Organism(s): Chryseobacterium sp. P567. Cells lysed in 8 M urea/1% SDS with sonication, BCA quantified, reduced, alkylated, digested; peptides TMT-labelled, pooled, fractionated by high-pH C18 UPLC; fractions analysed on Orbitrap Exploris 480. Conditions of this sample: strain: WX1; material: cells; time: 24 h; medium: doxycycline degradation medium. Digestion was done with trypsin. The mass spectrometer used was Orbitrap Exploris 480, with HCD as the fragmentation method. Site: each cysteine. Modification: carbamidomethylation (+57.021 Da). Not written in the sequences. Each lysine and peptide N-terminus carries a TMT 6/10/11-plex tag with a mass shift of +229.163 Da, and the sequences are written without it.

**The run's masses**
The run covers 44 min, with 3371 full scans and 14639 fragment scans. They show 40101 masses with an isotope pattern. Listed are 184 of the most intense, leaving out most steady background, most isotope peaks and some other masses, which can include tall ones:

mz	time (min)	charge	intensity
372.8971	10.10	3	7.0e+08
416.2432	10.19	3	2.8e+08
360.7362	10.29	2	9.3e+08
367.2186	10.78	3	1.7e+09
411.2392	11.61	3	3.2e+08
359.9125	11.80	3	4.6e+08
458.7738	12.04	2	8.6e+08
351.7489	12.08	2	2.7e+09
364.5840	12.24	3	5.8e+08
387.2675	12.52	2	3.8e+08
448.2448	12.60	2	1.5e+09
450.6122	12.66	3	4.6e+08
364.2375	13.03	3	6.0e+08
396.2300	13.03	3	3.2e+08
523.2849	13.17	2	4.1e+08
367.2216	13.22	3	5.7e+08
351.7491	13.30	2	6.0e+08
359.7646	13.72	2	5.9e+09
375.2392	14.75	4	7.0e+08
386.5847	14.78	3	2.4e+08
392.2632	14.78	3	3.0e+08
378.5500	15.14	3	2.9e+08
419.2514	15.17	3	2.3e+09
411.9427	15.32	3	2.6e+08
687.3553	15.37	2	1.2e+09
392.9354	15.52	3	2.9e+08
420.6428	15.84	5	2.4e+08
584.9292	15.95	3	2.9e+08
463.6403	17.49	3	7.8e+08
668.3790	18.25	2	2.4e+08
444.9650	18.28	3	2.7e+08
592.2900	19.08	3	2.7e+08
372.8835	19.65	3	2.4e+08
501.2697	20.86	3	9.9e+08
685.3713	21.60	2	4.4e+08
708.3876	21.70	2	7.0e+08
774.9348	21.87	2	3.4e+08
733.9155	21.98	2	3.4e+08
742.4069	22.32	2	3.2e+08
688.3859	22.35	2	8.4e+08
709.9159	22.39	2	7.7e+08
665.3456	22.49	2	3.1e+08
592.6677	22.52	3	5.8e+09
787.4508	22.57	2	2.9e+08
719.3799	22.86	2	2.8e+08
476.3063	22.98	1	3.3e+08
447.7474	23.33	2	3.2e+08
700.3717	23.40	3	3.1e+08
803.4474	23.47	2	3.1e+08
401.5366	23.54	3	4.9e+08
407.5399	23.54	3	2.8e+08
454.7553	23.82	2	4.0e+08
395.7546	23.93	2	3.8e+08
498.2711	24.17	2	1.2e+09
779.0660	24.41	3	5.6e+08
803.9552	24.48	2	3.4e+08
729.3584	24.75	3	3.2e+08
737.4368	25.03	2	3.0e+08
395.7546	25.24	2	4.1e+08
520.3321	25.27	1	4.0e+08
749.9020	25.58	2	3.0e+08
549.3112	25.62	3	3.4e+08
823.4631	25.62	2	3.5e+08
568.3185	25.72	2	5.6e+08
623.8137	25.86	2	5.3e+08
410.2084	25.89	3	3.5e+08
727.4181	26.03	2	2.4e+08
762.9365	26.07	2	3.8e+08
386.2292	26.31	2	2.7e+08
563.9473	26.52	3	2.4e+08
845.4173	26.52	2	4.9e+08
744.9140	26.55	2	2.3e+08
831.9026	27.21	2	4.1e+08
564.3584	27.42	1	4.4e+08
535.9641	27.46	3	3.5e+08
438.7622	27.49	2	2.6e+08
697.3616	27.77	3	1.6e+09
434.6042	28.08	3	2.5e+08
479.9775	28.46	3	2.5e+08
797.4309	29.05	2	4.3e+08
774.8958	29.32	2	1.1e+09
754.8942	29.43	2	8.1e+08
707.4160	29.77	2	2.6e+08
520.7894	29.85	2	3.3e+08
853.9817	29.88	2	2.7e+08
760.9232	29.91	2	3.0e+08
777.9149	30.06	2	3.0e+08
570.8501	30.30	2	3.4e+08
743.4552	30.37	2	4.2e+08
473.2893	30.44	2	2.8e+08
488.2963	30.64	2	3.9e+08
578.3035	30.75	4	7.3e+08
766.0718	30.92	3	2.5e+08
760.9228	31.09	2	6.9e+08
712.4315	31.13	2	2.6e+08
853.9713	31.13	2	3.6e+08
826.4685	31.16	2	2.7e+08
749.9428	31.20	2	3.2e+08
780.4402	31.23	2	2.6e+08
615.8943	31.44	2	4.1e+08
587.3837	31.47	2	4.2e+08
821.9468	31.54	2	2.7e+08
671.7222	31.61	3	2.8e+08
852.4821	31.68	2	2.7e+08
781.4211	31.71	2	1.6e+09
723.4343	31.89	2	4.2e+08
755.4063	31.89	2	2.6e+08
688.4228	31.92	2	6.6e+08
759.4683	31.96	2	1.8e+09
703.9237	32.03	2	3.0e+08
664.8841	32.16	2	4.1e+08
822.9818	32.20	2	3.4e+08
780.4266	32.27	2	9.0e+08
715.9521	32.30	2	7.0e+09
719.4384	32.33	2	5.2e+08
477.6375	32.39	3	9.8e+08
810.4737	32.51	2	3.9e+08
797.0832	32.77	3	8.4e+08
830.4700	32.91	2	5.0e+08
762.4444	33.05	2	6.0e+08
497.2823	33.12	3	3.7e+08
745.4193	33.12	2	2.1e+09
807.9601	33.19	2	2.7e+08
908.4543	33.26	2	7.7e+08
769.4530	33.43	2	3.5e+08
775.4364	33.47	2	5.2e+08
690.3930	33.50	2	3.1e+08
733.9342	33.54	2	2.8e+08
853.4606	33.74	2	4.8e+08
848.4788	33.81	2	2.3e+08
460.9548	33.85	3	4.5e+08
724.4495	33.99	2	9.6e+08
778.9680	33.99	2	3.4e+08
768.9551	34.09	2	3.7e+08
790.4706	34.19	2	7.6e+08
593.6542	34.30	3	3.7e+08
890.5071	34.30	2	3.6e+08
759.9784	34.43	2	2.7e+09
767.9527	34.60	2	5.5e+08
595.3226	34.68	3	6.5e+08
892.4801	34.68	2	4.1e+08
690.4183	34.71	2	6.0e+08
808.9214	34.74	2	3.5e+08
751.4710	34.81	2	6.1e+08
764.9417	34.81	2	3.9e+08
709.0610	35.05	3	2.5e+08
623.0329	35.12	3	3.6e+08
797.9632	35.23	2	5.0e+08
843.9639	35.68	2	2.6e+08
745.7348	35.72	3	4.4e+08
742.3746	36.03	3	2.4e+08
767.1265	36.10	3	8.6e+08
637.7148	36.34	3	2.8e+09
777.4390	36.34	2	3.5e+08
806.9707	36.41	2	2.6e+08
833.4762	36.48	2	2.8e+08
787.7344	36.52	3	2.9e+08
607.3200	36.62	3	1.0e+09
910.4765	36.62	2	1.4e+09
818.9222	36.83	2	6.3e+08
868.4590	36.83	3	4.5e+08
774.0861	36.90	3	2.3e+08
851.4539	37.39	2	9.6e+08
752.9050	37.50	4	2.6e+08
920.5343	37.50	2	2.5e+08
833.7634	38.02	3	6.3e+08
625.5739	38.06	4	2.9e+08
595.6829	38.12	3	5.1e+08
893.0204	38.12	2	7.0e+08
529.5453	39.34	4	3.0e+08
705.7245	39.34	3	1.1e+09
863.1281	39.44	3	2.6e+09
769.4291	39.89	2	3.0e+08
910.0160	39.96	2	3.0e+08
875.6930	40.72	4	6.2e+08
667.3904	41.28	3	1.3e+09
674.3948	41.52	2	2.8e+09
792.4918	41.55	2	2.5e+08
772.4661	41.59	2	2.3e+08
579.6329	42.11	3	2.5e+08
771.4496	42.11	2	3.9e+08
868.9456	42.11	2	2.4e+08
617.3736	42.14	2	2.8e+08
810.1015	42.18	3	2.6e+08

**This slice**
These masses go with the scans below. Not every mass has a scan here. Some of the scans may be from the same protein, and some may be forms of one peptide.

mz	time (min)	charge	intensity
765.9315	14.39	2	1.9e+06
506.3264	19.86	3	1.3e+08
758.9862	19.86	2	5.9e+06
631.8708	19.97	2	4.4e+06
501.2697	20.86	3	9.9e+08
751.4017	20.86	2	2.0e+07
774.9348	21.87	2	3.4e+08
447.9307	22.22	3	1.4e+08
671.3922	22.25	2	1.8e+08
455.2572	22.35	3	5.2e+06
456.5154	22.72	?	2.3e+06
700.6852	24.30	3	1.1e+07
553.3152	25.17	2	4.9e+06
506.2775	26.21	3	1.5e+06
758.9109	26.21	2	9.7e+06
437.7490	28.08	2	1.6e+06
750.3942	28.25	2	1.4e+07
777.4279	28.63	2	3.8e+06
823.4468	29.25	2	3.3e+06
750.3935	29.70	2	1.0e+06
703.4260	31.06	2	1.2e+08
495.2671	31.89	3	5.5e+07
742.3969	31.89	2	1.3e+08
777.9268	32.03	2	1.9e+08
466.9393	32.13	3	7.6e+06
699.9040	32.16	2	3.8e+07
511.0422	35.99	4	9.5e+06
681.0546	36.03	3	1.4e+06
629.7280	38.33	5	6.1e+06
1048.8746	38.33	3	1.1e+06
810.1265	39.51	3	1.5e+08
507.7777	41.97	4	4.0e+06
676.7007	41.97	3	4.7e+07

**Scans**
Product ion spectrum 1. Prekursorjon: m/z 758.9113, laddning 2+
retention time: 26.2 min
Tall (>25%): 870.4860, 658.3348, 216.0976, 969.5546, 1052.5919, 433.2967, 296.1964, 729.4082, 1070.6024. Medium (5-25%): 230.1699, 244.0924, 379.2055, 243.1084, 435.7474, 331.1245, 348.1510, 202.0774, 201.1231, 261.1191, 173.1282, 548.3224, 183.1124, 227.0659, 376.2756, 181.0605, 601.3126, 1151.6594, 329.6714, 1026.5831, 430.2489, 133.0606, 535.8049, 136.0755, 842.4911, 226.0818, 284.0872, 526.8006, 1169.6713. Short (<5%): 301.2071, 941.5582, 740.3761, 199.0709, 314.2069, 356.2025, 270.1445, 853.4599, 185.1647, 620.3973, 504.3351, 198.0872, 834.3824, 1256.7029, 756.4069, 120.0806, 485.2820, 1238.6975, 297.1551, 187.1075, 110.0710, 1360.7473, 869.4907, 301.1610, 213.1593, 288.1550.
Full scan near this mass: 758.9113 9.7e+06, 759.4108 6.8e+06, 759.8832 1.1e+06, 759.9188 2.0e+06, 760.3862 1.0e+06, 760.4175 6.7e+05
Plausible peptides:
  AEGNGVIVTVSQN, probability 0.99
From: Electron transfer flavoprotein subunit alpha/FixB family protein (EG352_04240, A0A1Z3W113, Chryseobacterium indologenes)
Explained peaks:
133.06 y1
261.12 y2
348.15 y3
301.21 b1
430.25 b2
601.31 b4
658.33 b5
870.49 b7
969.55 b8
1070.60 b9
1169.67 b10
1256.70 b11
243.11 y2-H2O
244.09 y2-NH3
331.12 y3-NH3
740.38 b6-NH3
853.46 b7-NH3
1052.59 b9-H2O
1151.66 b10-H2O
1238.70 b11-H2O
842.49 a7
941.56 a8
173.13 internal-VT-CO
183.11 internal-VT-H2O
185.16 internal-VI-CO
187.11 internal-VS
198.09 internal-SQ-H2O
201.12 internal-VT
213.16 internal-VI
216.10 internal-SQ
270.14 internal-TVS-H2O
288.16 internal-TVS
296.20 internal-IVT-H2O
314.21 internal-IVT
230.17 intact tag

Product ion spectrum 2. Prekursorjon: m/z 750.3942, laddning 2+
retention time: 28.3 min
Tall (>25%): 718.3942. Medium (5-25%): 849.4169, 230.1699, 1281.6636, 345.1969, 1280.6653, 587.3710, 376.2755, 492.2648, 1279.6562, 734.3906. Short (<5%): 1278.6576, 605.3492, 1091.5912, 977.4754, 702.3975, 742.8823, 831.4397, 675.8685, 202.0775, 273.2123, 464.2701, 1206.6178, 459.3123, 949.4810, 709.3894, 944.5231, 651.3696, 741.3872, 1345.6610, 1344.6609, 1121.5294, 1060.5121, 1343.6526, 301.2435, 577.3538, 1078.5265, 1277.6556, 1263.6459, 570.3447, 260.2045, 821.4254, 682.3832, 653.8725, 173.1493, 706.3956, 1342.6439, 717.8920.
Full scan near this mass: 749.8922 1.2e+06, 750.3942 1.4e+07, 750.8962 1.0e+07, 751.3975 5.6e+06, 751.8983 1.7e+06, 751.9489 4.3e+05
Plausible peptides:
  DFLEDQM[Oxidation]K, probability 0.99
From: PglZ domain-containing protein (EU348_04975, A0A411DJM0, Chryseobacterium indologenes)
Explained peaks:
376.28 y1
651.37 y3
345.20 b1
492.26 b2
605.35 b3
734.39 b4
849.42 b5
977.48 b6
459.31 y2-CH4SO
587.37 y3-CH4SO
702.40 y4-CH4SO
831.44 y5-CH4SO
944.52 y6-CH4SO
1091.59 y7-CH4SO
1060.51 b7-CH4SO
464.27 a2
577.35 a3
706.40 a4
821.43 a5
949.48 a6
718.39 precursor-CH4SO++
741.39 precursor-H2O++
230.17 intact tag

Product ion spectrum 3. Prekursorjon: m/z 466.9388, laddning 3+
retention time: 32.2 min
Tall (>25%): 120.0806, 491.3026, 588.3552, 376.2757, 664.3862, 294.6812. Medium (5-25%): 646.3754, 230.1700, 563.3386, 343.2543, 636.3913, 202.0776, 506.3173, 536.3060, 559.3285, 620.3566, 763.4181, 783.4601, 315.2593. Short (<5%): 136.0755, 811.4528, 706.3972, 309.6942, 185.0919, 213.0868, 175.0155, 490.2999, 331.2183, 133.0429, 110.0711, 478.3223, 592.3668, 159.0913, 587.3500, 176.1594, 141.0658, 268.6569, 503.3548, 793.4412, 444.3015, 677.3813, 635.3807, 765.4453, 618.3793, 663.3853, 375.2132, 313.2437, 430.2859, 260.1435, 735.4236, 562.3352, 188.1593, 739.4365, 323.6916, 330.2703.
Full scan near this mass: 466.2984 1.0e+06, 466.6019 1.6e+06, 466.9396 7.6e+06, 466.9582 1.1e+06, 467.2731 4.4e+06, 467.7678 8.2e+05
Plausible peptides:
  LYGTFPDK, probability 0.95
From: Probable membrane transporter protein (EU348_03665, A0A411DIW7, Chryseobacterium indologenes)
Explained peaks:
376.28 y1
491.30 y2
588.36 y3
294.68 y3++
735.42 y4
343.25 b1
506.32 b2
563.34 b3
664.39 b4
811.45 b5
646.38 b4-H2O
793.44 b5-H2O
315.26 a1
478.32 a2
636.39 a4
783.46 a5
185.09 internal-PD-CO
213.09 internal-PD
120.08 F immonium
136.08 Y immonium
230.17 intact tag

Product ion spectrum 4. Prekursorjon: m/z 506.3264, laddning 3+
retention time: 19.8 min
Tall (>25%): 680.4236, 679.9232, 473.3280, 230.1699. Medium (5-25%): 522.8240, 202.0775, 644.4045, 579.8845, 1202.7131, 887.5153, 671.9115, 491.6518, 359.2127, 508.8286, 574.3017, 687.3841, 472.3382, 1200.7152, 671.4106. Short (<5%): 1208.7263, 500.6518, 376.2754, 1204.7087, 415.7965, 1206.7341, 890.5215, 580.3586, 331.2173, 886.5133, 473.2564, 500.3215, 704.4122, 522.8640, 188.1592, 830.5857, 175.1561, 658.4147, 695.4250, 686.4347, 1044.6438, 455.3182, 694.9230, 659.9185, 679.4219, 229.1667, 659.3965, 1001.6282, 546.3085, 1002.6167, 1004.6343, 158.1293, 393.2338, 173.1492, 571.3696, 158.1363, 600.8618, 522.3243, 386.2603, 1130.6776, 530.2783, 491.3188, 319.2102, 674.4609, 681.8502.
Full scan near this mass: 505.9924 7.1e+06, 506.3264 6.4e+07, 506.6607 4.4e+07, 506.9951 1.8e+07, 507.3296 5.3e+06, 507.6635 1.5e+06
Plausible peptides:
  ENTLKPK, probability 0.99
From: LysR family transcriptional regulator (EU348_13060, A0A411DNW0, Chryseobacterium indologenes)
Explained peaks:
376.28 y1
473.33 y2
830.59 y3
415.80 y3++
472.34 y4++
522.86 y5++
579.88 y6++
359.21 b1
473.26 b2
574.30 b3
687.38 b4
1044.64 b5
522.82 b5++
455.32 y2-H2O
571.37 y6-NH3++
331.22 a1
546.31 a3
659.40 a4
500.32 precursor-H2O+++
500.65 precursor-NH3+++
686.43 internal-NTLK
230.17 intact tag

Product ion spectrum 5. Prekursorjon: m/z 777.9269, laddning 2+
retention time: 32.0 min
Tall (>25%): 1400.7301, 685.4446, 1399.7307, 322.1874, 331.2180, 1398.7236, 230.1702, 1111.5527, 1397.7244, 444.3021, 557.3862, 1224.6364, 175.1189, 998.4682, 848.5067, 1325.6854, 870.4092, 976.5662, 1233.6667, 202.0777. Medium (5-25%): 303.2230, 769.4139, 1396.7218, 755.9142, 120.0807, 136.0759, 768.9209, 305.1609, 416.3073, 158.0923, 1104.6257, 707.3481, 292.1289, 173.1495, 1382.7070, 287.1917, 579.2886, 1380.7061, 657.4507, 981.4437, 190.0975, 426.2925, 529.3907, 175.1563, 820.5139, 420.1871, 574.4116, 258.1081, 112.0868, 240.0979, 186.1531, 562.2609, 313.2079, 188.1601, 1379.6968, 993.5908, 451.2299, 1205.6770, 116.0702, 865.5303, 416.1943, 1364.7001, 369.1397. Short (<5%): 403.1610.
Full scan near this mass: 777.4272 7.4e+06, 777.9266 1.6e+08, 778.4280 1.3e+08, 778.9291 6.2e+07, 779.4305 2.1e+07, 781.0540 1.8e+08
Plausible peptides:
  TILQYQQEFR, probability 0.99
From: PglZ domain-containing protein (EU348_04975, A0A411DJM0, Chryseobacterium indologenes)
Explained peaks:
175.12 y1
322.19 y2
451.23 y3
579.29 y4
707.35 y5
870.41 y6
998.47 y7
1111.55 y8
1224.64 y9
331.22 b1
444.30 b2
557.39 b3
685.44 b4
848.51 b5
976.57 b6
1104.63 b7
1233.67 b8
158.09 y1-NH3
305.16 y2-NH3
562.26 y4-NH3
981.44 y7-NH3
426.29 b2-H2O
303.22 a1
416.31 a2
529.39 a3
657.45 a4
820.51 a5
1205.68 a8
768.92 precursor-H2O++
769.41 precursor-NH3++
240.10 internal-QE-H2O
258.11 internal-QE
292.13 internal-QY
420.19 internal-QYQ
112.09 R-NH3 immonium
120.08 F immonium
136.08 Y immonium
230.17 intact tag

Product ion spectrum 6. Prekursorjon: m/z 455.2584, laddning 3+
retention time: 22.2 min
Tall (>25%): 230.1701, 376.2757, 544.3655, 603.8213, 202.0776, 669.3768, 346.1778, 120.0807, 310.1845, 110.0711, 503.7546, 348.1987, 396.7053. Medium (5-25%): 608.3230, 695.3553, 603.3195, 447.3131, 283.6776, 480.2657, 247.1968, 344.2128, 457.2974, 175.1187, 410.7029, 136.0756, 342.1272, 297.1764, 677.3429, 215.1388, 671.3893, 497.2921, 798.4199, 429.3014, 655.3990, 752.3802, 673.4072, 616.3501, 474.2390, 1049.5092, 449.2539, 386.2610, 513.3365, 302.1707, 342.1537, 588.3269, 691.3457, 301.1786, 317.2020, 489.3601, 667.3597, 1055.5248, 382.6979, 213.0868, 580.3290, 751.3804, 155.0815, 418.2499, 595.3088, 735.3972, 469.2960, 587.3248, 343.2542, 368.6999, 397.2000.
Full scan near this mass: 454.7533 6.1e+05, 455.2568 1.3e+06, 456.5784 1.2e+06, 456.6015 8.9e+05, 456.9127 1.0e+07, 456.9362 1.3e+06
Plausible peptides: unidentified

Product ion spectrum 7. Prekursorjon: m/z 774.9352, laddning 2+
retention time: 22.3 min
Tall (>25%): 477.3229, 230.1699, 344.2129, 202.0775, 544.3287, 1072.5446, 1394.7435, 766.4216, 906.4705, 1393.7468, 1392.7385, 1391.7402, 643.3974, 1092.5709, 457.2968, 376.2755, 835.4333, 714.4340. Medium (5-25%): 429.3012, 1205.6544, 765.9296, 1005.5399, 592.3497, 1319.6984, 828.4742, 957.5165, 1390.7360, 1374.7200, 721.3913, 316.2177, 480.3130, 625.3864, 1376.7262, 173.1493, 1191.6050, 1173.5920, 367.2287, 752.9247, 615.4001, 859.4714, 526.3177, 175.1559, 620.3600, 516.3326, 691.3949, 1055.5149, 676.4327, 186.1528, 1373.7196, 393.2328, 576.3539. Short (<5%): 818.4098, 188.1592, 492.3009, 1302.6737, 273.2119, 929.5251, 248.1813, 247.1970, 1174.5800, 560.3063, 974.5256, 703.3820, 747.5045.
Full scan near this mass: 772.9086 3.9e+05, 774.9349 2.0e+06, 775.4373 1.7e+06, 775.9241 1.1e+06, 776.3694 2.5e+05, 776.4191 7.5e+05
Plausible peptides:
  NLSVANEDTK, probability 0.99
From: Electron transfer flavoprotein subunit alpha/FixB family protein (EG352_04240, A0A1Z3W113, Chryseobacterium indologenes)
Explained peaks:
376.28 y1
477.32 y2
592.35 y3
721.39 y4
835.43 y5
906.47 y6
1005.54 y7
1092.57 y8
1205.65 y9
344.21 b1
457.30 b2
544.33 b3
643.40 b4
714.43 b5
828.47 b6
957.52 b7
1072.54 b8
1173.59 b9
703.38 y4-H2O
818.41 y5-NH3
526.32 b3-H2O
625.39 b4-H2O
1055.51 b8-NH3
316.22 a1
429.30 a2
516.33 a3
615.40 a4
929.53 a7
765.93 precursor-H2O++
766.42 precursor-NH3++
230.17 intact tag

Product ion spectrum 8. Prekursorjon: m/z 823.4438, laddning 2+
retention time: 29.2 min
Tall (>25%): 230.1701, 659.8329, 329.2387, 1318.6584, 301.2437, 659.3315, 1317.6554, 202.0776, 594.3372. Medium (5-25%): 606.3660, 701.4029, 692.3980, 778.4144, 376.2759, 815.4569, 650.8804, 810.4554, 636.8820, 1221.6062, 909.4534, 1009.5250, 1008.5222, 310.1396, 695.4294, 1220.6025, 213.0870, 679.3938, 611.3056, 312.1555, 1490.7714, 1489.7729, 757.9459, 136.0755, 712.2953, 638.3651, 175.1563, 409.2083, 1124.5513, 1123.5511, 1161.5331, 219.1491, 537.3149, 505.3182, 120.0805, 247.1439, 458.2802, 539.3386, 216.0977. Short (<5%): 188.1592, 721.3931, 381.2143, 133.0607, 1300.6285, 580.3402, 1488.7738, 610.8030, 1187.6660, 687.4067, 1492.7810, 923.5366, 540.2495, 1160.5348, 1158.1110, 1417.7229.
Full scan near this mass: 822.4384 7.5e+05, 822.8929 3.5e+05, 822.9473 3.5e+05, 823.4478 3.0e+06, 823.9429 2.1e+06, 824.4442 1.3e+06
Plausible peptides:
  VPPDVMGDTEK, probability 0.99
From: Erythromycin biosynthesis protein CIII-like C-terminal domain-containing protein (EU348_06900, A0A411DKM4, Chryseobacterium indologenes)
Explained peaks:
376.28 y1
505.32 y2
606.37 y3
721.39 y4
778.41 y5
909.45 y6
1008.52 y7
1123.55 y8
1220.60 y9
610.80 y9++
1317.66 y10
659.33 y10++
329.24 b1
638.37 b4
1300.63 y10-NH3
301.24 a1
310.14 internal-PPD
312.16 internal-PDV
409.21 internal-PPDV
540.25 internal-PPDVM
230.17 intact tag
1009.53 y7 isotope
1124.55 y8 isotope
1221.61 y9 isotope

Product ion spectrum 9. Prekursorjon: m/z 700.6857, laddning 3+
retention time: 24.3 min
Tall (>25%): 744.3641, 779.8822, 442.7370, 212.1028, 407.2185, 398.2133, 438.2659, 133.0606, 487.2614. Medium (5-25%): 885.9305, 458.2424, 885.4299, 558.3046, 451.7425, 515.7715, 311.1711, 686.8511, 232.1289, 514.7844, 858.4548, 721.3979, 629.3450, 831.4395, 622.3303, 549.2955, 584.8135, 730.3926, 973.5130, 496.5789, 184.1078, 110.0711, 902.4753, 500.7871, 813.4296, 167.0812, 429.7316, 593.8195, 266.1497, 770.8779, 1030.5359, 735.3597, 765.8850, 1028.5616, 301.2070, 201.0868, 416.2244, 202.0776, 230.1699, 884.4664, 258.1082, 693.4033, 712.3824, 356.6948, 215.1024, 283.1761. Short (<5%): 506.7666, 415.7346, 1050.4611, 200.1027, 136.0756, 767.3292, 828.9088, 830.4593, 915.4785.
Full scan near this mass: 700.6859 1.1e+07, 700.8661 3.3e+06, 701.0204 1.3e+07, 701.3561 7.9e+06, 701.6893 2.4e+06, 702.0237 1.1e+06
Plausible peptides:
  AHPWHGISAGEDAPNVVN, probability 0.99
From: inorganic diphosphatase (EU348_21660, A0A411DTH3, Chryseobacterium indologenes)
Explained peaks:
133.06 y1
232.13 y2
301.21 b1
438.27 b2
721.40 b4
858.45 b5
429.73 b5++
915.48 b6
458.24 b6++
1028.56 b7
514.78 b7++
558.30 b8++
593.82 b9++
622.33 b10++
686.85 b11++
744.36 b12++
779.88 b13++
885.43 b15++
215.10 y2-NH3
549.30 b8-H2O++
584.81 b9-H2O++
735.36 b12-H2O++
770.88 b13-H2O++
693.40 a4
830.46 a5
184.11 internal-PN-CO
212.10 internal-PN
258.11 internal-AGE
311.17 internal-PNV
110.07 H immonium
230.17 intact tag
885.93 b15++ isotope

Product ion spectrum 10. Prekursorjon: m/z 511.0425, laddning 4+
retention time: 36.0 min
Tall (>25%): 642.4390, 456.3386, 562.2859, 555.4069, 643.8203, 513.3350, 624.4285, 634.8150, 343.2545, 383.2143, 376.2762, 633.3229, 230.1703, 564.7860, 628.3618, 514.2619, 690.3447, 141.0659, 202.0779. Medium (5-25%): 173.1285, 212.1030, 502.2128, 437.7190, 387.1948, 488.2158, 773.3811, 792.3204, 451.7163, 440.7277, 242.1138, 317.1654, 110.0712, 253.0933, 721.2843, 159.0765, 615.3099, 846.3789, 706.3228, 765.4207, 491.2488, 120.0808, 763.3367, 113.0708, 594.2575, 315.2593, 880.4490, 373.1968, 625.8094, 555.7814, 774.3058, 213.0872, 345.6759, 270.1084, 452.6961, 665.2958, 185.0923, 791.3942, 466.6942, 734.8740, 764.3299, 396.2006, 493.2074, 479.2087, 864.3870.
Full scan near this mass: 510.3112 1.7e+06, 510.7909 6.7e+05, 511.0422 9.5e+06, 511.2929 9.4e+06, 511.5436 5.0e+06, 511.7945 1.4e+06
Plausible peptides:
  ILVSIGTTFDHDHK, probability 0.99
From: Erythromycin biosynthesis protein CIII-like C-terminal domain-containing protein (EU348_06900, A0A411DKM4, Chryseobacterium indologenes)
Explained peaks:
376.28 y1
513.34 y2
628.36 y3
765.42 y4
383.21 y4++
880.45 y5
440.73 y5++
514.26 y6++
564.79 y7++
615.31 y8++
643.82 y9++
343.25 b1
456.34 b2
555.41 b3
642.44 b4
555.78 y7-H2O++
634.82 y9-H2O++
734.87 y11-H2O++
624.43 b4-H2O
315.26 a1
141.07 internal-GT-H2O
159.08 internal-GT
253.09 internal-DH
110.07 H immonium
120.08 F immonium
230.17 intact tag

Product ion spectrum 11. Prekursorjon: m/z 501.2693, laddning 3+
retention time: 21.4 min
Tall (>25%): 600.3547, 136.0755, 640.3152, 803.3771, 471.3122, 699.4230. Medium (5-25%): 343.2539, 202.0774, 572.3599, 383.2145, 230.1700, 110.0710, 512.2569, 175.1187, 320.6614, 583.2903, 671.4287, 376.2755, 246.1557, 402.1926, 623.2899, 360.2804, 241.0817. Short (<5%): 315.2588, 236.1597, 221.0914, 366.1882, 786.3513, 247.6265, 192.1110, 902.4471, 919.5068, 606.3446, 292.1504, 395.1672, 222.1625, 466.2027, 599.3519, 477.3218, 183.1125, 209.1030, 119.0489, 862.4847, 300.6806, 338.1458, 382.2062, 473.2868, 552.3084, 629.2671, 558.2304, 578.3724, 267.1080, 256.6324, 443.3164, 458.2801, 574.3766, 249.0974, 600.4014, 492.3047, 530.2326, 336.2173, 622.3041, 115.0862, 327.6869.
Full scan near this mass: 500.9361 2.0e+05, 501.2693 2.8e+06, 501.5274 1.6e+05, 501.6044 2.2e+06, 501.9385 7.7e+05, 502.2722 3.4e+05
Plausible peptides:
  IQEVYGAEHAR, probability 0.99
From: inorganic diphosphatase (EU348_21660, A0A411DTH3, Chryseobacterium indologenes)
Explained peaks:
175.12 y1
246.16 y2
383.21 y3
192.11 y3++
512.26 y4
256.63 y4++
583.29 y5
292.15 y5++
640.32 y6
320.66 y6++
803.38 y7
402.19 y7++
902.45 y8
343.25 b1
471.31 b2
600.35 b3
699.42 b4
862.48 b5
919.51 b6
366.19 y3-NH3
247.63 y4-H2O++
622.30 y6-H2O
623.29 y6-NH3
786.35 y7-NH3
315.26 a1
443.32 a2
572.36 a3
671.43 a4
209.10 internal-HA
221.09 internal-YG
249.10 internal-EH-H2O
267.11 internal-EH
338.15 internal-AEH
395.17 internal-GAEH
110.07 H immonium
136.08 Y immonium
230.17 intact tag

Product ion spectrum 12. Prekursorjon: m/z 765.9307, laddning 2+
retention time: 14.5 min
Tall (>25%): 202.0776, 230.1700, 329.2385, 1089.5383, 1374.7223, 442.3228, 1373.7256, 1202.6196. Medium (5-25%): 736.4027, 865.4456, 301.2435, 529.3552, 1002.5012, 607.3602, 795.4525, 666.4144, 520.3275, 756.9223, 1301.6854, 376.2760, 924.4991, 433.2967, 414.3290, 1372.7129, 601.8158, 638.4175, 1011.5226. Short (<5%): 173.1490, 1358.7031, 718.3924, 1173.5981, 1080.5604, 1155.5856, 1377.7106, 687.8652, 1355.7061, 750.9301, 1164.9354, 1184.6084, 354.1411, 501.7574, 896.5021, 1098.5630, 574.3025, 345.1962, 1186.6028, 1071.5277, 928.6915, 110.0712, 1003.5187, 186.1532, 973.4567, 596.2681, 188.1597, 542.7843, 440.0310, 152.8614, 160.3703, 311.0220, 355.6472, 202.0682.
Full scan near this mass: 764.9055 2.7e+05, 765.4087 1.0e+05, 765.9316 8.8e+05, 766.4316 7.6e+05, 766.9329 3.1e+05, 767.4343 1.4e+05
Plausible peptides:
  VISHEQ[Deamidated]SSGK, probability 0.99
From: Electron transfer flavoprotein subunit alpha/FixB family protein (EG352_04240, A0A1Z3W113, Chryseobacterium indologenes)
Explained peaks:
376.28 y1
433.30 y2
520.33 y3
607.36 y4
736.40 y5
865.45 y6
1002.50 y7
501.76 y7++
1089.54 y8
1202.62 y9
601.82 y9++
329.24 b1
442.32 b2
529.36 b3
666.41 b4
795.45 b5
924.50 b6
1011.52 b7
1098.56 b8
1155.59 b9
718.39 y5-H2O
1071.53 y8-H2O
1184.61 y9-H2O
1080.56 b8-H2O
301.24 a1
414.33 a2
638.42 a4
896.50 a6
756.92 precursor-H2O++
354.14 internal-SHE
110.07 H immonium
230.17 intact tag

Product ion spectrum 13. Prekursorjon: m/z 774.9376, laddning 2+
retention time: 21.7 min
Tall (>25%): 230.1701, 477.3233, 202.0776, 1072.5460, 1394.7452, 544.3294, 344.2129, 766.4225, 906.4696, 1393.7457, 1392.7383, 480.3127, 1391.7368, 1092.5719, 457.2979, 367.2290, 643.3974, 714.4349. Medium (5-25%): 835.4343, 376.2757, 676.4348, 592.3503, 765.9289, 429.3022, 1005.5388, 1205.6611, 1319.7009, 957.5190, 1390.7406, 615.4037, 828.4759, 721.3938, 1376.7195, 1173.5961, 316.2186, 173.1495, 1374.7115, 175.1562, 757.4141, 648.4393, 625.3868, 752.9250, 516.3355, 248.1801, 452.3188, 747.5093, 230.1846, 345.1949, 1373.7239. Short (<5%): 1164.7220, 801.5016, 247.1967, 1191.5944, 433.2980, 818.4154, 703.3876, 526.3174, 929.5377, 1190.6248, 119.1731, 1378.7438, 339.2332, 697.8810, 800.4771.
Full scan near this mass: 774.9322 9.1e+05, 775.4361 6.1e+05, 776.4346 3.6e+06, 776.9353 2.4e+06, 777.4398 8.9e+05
Same precursor as scan 7. The peaks in common include scan 7's y2, y3, y4, y5, y6, y7, y8 and y9.
Plausible peptides:
  NLSVANEDTK, probability 0.99
From: Electron transfer flavoprotein subunit alpha/FixB family protein (EG352_04240, A0A1Z3W113, Chryseobacterium indologenes)
Explained peaks:
376.28 y1
477.32 y2
592.35 y3
721.39 y4
835.43 y5
906.47 y6
1005.54 y7
1092.57 y8
1205.66 y9
344.21 b1
457.30 b2
544.33 b3
643.40 b4
714.43 b5
828.48 b6
957.52 b7
1072.55 b8
1173.60 b9
703.39 y4-H2O
818.42 y5-NH3
526.32 b3-H2O
625.39 b4-H2O
316.22 a1
429.30 a2
516.34 a3
615.40 a4
800.48 a6
765.93 precursor-H2O++
766.42 precursor-NH3++
230.17 intact tag

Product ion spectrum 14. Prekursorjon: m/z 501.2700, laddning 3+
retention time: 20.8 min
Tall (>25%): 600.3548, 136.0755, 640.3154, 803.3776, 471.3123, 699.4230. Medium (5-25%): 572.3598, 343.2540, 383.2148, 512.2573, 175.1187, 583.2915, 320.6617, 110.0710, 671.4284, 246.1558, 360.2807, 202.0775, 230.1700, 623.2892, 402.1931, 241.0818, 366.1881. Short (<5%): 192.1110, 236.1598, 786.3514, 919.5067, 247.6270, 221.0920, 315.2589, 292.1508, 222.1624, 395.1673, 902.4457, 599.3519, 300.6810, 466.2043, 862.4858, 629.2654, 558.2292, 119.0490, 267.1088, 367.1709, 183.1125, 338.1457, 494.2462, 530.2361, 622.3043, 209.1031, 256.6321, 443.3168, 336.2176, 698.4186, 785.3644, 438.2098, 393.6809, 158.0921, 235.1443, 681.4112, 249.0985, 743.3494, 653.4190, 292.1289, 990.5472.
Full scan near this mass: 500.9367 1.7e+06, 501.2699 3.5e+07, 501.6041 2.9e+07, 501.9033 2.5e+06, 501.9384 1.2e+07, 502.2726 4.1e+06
Same precursor as scan 11. The peaks in common include that scan's y4++, y5, y5++, y6, y6++, y7, y7++ and y8.
Plausible peptides:
  IQEVYGAEHAR, probability 0.99
From: inorganic diphosphatase (EU348_21660, A0A411DTH3, Chryseobacterium indologenes)
Explained peaks:
175.12 y1
246.16 y2
383.21 y3
192.11 y3++
512.26 y4
256.63 y4++
583.29 y5
292.15 y5++
640.32 y6
320.66 y6++
803.38 y7
402.19 y7++
902.45 y8
343.25 b1
471.31 b2
600.35 b3
699.42 b4
862.49 b5
919.51 b6
990.55 b7
158.09 y1-NH3
366.19 y3-NH3
494.25 y4-H2O
247.63 y4-H2O++
622.30 y6-H2O
623.29 y6-NH3
785.36 y7-H2O
786.35 y7-NH3
393.68 y7-NH3++
681.41 b4-H2O
315.26 a1
443.32 a2
572.36 a3
671.43 a4
209.10 internal-HA
221.09 internal-YG
249.10 internal-EH-H2O
267.11 internal-EH
292.13 internal-YGA
338.15 internal-AEH
395.17 internal-GAEH
110.07 H immonium
136.08 Y immonium
230.17 intact tag

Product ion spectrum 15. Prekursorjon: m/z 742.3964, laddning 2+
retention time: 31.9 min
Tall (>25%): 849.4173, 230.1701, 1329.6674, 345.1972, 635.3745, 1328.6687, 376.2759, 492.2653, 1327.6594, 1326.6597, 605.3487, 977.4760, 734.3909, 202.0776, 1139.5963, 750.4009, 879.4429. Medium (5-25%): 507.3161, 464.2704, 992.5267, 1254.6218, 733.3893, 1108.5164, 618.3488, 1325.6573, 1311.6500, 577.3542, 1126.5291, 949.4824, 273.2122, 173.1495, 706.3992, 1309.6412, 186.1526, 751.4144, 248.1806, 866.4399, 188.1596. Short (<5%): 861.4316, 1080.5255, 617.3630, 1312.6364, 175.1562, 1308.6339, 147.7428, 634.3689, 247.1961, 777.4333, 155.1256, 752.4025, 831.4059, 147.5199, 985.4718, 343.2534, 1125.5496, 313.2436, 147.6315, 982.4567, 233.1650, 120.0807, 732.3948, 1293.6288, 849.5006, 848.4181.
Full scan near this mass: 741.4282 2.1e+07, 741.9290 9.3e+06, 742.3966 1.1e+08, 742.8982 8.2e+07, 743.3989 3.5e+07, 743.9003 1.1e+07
Compared with scan 2, the neutral mass is about 16.00 Da lighter. The peaks in common include that scan's b1, b2, b3, b4, b5, b6 and y1. Shifted by that mass: that scan's y3 to 635.37.
Plausible peptides:
  DFLEDQMK, probability 0.99
From: PglZ domain-containing protein (EU348_04975, A0A411DJM0, Chryseobacterium indologenes)
Explained peaks:
376.28 y1
507.32 y2
635.37 y3
750.40 y4
879.44 y5
992.53 y6
1139.60 y7
345.20 b1
492.27 b2
605.35 b3
734.39 b4
849.42 b5
977.48 b6
1108.52 b7
617.36 y3-H2O
618.35 y3-NH3
732.39 y4-H2O
861.43 y5-H2O
831.41 b5-H2O
464.27 a2
577.35 a3
706.40 a4
949.48 a6
1080.53 a7
733.39 precursor-H2O++
120.08 F immonium
230.17 intact tag

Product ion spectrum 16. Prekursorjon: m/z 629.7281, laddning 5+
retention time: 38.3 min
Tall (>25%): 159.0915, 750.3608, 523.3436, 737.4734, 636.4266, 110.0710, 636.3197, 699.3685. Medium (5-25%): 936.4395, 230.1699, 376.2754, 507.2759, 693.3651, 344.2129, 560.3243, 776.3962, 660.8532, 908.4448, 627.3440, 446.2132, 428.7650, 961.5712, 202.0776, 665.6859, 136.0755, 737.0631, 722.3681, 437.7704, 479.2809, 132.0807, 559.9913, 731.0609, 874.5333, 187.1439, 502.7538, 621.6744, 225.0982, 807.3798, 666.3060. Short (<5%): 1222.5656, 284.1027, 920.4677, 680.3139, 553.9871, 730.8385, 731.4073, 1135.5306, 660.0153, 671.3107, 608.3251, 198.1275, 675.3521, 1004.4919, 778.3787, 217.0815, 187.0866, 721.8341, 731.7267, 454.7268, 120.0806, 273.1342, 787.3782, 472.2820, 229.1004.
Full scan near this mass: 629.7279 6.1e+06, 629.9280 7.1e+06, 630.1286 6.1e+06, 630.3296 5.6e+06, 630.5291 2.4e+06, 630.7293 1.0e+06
Plausible peptides:
  NYENWLTDSDKPMMSHTLFK, probability 0.99
From: PglZ domain-containing protein (EU348_04975, A0A411DJM0, Chryseobacterium indologenes)
Explained peaks:
376.28 y1
523.34 y2
636.43 y3
737.47 y4
874.53 y5
437.77 y5++
961.57 y6
660.85 y9++
559.99 y10+++
627.34 y12+++
665.69 y13+++
699.37 y14+++
737.06 y15+++
344.21 b1
507.28 b2
636.32 b3
750.36 b4
936.44 b5
428.77 y5-H2O++
472.28 y6-H2O++
479.28 a2
608.33 a3
722.37 a4
908.44 a5
217.08 internal-TD
225.10 internal-SH
229.10 internal-PM
560.32 internal-SDK
675.35 internal-DSDK
110.07 H immonium
120.08 F immonium
136.08 Y immonium
159.09 W immonium
230.17 intact tag

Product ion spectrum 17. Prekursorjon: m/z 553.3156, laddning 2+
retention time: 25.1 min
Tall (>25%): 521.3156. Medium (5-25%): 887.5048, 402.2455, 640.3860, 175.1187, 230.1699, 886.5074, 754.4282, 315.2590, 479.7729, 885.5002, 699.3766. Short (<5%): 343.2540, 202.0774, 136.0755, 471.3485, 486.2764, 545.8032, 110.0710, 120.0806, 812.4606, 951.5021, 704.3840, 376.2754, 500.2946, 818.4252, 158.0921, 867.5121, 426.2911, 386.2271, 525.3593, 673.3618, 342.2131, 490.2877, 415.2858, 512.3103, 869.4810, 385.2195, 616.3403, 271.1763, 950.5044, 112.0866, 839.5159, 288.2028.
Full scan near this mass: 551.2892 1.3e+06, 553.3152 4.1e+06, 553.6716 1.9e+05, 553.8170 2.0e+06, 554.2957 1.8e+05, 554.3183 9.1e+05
Plausible peptides:
  LM[Oxidation]VDNLR, probability 0.99
From: PglZ domain-containing protein (EU348_04975, A0A411DJM0, Chryseobacterium indologenes)
Explained peaks:
175.12 y1
288.20 y2
402.25 y3
616.34 y5
343.25 b1
490.29 b2
704.38 b4
818.43 b5
158.09 y1-NH3
271.18 y2-NH3
385.22 y3-NH3
699.38 y6-CH4SO
426.29 b2-CH4SO
525.36 b3-CH4SO
640.39 b4-CH4SO
754.43 b5-CH4SO
867.51 b6-CH4SO
315.26 a1
521.32 precursor-CH4SO++
112.09 R-NH3 immonium
230.17 intact tag

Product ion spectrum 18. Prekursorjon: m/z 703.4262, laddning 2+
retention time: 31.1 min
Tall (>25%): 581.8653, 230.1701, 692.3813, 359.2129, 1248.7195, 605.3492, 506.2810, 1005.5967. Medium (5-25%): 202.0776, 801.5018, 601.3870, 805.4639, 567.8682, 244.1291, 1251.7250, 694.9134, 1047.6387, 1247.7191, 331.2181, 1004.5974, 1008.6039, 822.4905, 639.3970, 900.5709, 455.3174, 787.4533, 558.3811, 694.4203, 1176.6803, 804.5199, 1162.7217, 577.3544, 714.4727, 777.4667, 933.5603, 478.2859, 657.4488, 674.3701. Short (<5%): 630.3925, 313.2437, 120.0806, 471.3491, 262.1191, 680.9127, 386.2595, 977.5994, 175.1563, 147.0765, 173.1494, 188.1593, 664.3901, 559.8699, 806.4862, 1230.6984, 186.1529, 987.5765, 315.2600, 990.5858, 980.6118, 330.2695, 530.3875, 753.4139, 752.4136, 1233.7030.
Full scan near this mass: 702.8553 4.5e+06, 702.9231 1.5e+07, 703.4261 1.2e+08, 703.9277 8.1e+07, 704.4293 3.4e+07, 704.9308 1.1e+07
Plausible peptides:
  EFVSIKPQ, probability 0.99
From: LysR family transcriptional regulator (EU348_13060, A0A411DNW0, Chryseobacterium indologenes)
Explained peaks:
147.08 y1
244.13 y2
601.39 y3
714.47 y4
801.50 y5
900.57 y6
1047.64 y7
359.21 b1
506.28 b2
605.35 b3
692.38 b4
805.46 b5
1162.72 b6
581.87 b6++
630.39 b7++
674.37 b4-H2O
787.45 b5-H2O
331.22 a1
478.29 a2
577.35 a3
664.39 a4
777.47 a5
694.42 precursor-H2O++
694.91 precursor-NH3++
455.32 internal-KP
471.35 internal-IK
558.38 internal-SIK
657.45 internal-VSIK
120.08 F immonium
230.17 intact tag

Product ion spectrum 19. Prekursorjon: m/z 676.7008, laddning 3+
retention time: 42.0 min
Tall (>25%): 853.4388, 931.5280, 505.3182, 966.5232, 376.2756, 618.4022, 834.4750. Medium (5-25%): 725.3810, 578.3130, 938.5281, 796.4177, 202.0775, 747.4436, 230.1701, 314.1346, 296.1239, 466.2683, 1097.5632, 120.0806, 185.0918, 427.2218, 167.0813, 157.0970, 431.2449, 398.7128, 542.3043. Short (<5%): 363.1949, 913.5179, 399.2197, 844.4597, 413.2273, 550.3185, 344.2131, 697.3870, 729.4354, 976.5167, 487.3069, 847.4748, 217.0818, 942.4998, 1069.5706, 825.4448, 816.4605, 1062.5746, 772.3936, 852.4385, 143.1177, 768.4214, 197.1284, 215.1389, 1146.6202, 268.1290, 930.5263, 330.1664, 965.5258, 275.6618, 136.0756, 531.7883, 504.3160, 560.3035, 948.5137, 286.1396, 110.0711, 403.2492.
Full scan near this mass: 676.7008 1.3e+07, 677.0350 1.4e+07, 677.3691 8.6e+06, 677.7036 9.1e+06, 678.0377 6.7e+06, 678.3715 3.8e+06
Plausible peptides:
  NSFFAGLMPSEIEK, probability 0.99
From: PglZ domain-containing protein (EU348_04975, A0A411DJM0, Chryseobacterium indologenes)
Explained peaks:
376.28 y1
505.32 y2
618.40 y3
747.44 y4
834.48 y5
931.53 y6
466.27 y6++
1062.57 y7
531.79 y7++
344.21 b1
431.24 b2
578.31 b3
725.38 b4
796.42 b5
853.44 b6
966.52 b7
1097.56 b8
487.31 y2-H2O
729.44 y4-H2O
816.46 y5-H2O
913.52 y6-H2O
560.30 b3-H2O
948.51 b7-H2O
403.25 a2
550.32 a3
697.39 a4
768.42 a5
825.44 a6
938.53 a7
1069.57 a8
157.10 internal-PS-CO
167.08 internal-PS-H2O
185.09 internal-PS
217.08 internal-SE
296.12 internal-PSE-H2O
314.13 internal-PSE
330.17 internal-SEI
427.22 internal-PSEI
120.08 F immonium
230.17 intact tag

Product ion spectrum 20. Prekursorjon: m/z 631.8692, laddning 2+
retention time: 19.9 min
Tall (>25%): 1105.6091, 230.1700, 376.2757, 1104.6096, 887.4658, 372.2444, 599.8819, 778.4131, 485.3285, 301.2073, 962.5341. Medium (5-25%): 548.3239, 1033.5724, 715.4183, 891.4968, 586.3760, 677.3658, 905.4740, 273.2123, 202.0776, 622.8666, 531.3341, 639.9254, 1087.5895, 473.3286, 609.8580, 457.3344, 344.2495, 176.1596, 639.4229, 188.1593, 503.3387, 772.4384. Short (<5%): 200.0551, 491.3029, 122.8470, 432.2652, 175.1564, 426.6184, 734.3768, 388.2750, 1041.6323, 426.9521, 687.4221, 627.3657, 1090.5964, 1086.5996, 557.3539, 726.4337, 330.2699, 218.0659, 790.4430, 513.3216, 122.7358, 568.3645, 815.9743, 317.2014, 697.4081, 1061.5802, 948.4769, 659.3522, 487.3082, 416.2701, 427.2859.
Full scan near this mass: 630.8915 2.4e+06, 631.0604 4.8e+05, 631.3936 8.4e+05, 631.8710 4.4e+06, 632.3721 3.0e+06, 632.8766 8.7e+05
Plausible peptides:
  AALTEGDK, probability 0.99
From: Glycosidase (EG352_16030, A0AAD0YXK5, Chryseobacterium indologenes)
Explained peaks:
376.28 y1
491.30 y2
548.32 y3
677.37 y4
778.41 y5
891.50 y6
962.53 y7
301.21 b1
372.24 b2
485.33 b3
586.38 b4
715.42 b5
772.44 b6
887.47 b7
659.35 y4-H2O
568.36 b4-H2O
697.41 b5-H2O
273.21 a1
344.25 a2
457.33 a3
687.42 a5
622.87 precursor-H2O++
230.17 intact tag

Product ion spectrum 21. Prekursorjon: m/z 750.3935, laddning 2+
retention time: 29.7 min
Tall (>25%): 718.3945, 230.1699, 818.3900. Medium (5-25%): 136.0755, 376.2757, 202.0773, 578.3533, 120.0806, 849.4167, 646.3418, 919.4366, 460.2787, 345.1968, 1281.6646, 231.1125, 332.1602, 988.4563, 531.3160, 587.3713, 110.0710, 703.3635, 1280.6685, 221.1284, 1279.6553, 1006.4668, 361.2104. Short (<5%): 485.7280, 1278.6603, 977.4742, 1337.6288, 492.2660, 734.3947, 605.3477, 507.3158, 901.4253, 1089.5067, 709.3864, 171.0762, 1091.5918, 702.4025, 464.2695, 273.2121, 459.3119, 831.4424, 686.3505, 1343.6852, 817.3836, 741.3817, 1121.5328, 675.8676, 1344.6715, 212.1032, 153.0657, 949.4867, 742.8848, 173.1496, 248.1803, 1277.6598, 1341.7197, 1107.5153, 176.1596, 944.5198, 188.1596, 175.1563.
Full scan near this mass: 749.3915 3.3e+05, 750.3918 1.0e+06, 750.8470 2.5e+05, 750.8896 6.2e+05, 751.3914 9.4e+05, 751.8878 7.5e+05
The same precursor as scan 2. Shared peaks include that scan's b1, b2, b3, b4, b5, b6 and y1.
Plausible peptides:
  DFLEDQM[Oxidation]K, probability 0.99
From: PglZ domain-containing protein (EU348_04975, A0A411DJM0, Chryseobacterium indologenes)
Explained peaks:
376.28 y1
345.20 b1
492.27 b2
605.35 b3
734.39 b4
849.42 b5
977.47 b6
459.31 y2-CH4SO
587.37 y3-CH4SO
702.40 y4-CH4SO
831.44 y5-CH4SO
944.52 y6-CH4SO
1091.59 y7-CH4SO
464.27 a2
949.49 a6
718.39 precursor-CH4SO++
741.38 precursor-H2O++
120.08 F immonium
230.17 intact tag

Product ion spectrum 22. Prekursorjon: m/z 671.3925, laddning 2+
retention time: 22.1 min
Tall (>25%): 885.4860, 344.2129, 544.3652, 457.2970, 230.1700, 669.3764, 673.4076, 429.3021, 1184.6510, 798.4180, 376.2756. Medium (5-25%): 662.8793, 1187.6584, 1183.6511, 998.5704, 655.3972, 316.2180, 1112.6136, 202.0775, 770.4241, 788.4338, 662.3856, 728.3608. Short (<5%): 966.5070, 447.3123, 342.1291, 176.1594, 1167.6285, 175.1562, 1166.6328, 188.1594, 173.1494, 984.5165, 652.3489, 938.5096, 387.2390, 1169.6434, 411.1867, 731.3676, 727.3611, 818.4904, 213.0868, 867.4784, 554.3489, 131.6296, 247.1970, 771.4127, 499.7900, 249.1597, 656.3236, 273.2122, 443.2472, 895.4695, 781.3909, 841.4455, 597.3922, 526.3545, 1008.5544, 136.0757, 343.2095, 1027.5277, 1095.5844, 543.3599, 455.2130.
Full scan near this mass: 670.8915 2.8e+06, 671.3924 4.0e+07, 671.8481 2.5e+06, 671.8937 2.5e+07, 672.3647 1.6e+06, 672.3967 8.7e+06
Plausible peptides:
  NLPDEPAK, probability 0.99
From: inorganic diphosphatase (EU348_21660, A0A411DTH3, Chryseobacterium indologenes)
Explained peaks:
376.28 y1
447.31 y2
544.37 y3
673.41 y4
788.43 y5
885.49 y6
443.25 y6++
998.57 y7
499.79 y7++
344.21 b1
457.30 b2
554.35 b3
669.38 b4
798.42 b5
895.47 b6
966.51 b7
655.40 y4-H2O
770.42 y5-H2O
771.41 y5-NH3
867.48 y6-H2O
652.35 b4-NH3
781.39 b5-NH3
316.22 a1
429.30 a2
526.35 a3
938.51 a7
662.39 precursor-H2O++
662.88 precursor-NH3++
213.09 internal-PD
342.13 internal-PDE
455.21 internal-LPDE
230.17 intact tag

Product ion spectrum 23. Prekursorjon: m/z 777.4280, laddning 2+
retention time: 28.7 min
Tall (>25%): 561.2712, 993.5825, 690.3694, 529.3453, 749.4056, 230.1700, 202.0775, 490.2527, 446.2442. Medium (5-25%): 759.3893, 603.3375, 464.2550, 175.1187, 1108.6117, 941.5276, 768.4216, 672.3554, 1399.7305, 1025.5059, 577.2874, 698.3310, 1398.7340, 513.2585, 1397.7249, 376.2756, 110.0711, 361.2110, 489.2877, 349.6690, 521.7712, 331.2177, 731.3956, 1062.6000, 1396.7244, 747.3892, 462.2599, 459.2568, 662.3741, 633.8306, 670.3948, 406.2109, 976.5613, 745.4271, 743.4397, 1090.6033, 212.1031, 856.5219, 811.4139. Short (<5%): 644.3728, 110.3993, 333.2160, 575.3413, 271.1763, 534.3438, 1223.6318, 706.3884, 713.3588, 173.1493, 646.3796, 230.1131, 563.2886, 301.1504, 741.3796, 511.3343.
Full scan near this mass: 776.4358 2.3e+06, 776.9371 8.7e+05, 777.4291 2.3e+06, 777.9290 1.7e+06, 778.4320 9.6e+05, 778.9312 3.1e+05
Plausible peptides:
  TDN[Deamidated]HIVDQLIR, probability 0.99
From: PglZ domain-containing protein (EU348_04975, A0A411DJM0, Chryseobacterium indologenes)
Explained peaks:
175.12 y1
529.35 y4
644.37 y5
743.44 y6
856.52 y7
993.58 y8
1108.61 y9
1223.63 y10
331.22 b1
446.24 b2
561.27 b3
698.33 b4
811.41 b5
406.21 b5++
1025.51 b7
513.26 b7++
577.29 b8++
633.83 b9++
690.37 b10++
271.18 y2-NH3
511.33 y4-H2O
976.56 y8-NH3
1090.60 y9-H2O
768.42 precursor-H2O++
110.07 H immonium
230.17 intact tag

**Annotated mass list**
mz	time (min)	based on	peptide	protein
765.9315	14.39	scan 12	VISHEQ[Deamidated]SSGK	Electron transfer flavoprotein subunit alpha/FixB family protein (A0A1Z3W113)
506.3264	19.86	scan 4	ENTLKPK	LysR family transcriptional regulator (A0A411DNW0)
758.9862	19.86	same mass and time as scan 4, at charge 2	ENTLKPK	LysR family transcriptional regulator (A0A411DNW0)
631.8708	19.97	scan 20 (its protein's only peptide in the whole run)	AALTEGDK	Glycosidase (A0AAD0YXK5) (rests on one peptide)
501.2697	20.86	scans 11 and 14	IQEVYGAEHAR	inorganic diphosphatase (A0A411DTH3)
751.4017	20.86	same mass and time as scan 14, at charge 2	IQEVYGAEHAR	inorganic diphosphatase (A0A411DTH3)
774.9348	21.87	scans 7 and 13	NLSVANEDTK	Electron transfer flavoprotein subunit alpha/FixB family protein (A0A1Z3W113)
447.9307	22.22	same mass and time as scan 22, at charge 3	NLPDEPAK	inorganic diphosphatase (A0A411DTH3)
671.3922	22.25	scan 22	NLPDEPAK	inorganic diphosphatase (A0A411DTH3)
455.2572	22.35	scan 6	unknown	-
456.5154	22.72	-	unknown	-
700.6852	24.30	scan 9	AHPWHGISAGEDAPNVVN	inorganic diphosphatase (A0A411DTH3)
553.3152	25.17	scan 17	LM[Oxidation]VDNLR	PglZ domain-containing protein (A0A411DJM0)
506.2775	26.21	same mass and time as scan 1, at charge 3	AEGNGVIVTVSQN	Electron transfer flavoprotein subunit alpha/FixB family protein (A0A1Z3W113)
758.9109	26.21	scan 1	AEGNGVIVTVSQN	Electron transfer flavoprotein subunit alpha/FixB family protein (A0A1Z3W113)
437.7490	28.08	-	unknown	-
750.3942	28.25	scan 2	DFLEDQM[Oxidation]K	PglZ domain-containing protein (A0A411DJM0)
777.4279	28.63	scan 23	TDN[Deamidated]HIVDQLIR	PglZ domain-containing protein (A0A411DJM0)
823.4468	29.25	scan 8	VPPDVMGDTEK	Erythromycin biosynthesis protein CIII-like C-terminal domain-containing protein (A0A411DKM4)
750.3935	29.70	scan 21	DFLEDQM[Oxidation]K	PglZ domain-containing protein (A0A411DJM0)
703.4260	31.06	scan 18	EFVSIKPQ	LysR family transcriptional regulator (A0A411DNW0)
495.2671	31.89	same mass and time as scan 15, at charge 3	DFLEDQMK	PglZ domain-containing protein (A0A411DJM0)
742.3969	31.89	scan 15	DFLEDQMK	PglZ domain-containing protein (A0A411DJM0)
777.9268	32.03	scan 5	TILQYQQEFR	PglZ domain-containing protein (A0A411DJM0)
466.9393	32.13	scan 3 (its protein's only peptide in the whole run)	LYGTFPDK	Probable membrane transporter protein (A0A411DIW7) (rests on one peptide)
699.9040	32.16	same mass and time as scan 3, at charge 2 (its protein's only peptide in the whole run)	LYGTFPDK	Probable membrane transporter protein (A0A411DIW7) (rests on one peptide)
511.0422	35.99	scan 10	ILVSIGTTFDHDHK	Erythromycin biosynthesis protein CIII-like C-terminal domain-containing protein (A0A411DKM4)
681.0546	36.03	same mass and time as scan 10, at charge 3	ILVSIGTTFDHDHK	Erythromycin biosynthesis protein CIII-like C-terminal domain-containing protein (A0A411DKM4)
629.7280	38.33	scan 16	NYENWLTDSDKPMMSHTLFK	PglZ domain-containing protein (A0A411DJM0)
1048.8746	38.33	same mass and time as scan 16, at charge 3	NYENWLTDSDKPMMSHTLFK	PglZ domain-containing protein (A0A411DJM0)
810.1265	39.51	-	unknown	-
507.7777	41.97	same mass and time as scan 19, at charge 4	NSFFAGLMPSEIEK	PglZ domain-containing protein (A0A411DJM0)
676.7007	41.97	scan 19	NSFFAGLMPSEIEK	PglZ domain-containing protein (A0A411DJM0)

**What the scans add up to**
- Scans 1, 7, 12 and 13: 3 peptides of Electron transfer flavoprotein subunit alpha/FixB family protein (EG352_04240, A0A1Z3W113, Chryseobacterium indologenes). These scans cover residues 141-153 and 170-189 of its 315 residues.
- Scans 2, 5, 15, 16, 17, 19, 21 and 23: 6 peptides of PglZ domain-containing protein (EU348_04975, A0A411DJM0, Chryseobacterium indologenes). These scans cover residues 128-137, 196-215, 230-236, 272-285, 306-313 and 364-374 of its 514 residues.
- Scans 4 and 18: 2 peptides of LysR family transcriptional regulator (EU348_13060, A0A411DNW0, Chryseobacterium indologenes). These scans cover residues 213-219 and 309-316 of its 316 residues.
- Scans 8 and 10: 2 peptides of Erythromycin biosynthesis protein CIII-like C-terminal domain-containing protein (EU348_06900, A0A411DKM4, Chryseobacterium indologenes). These scans cover residues 232-245 and 541-551 of its 800 residues.
- Scans 9, 11, 14 and 22: 3 peptides of inorganic diphosphatase (EU348_21660, A0A411DTH3, Chryseobacterium indologenes). These scans cover residues 7-24, 167-174 and 177-187 of its 203 residues.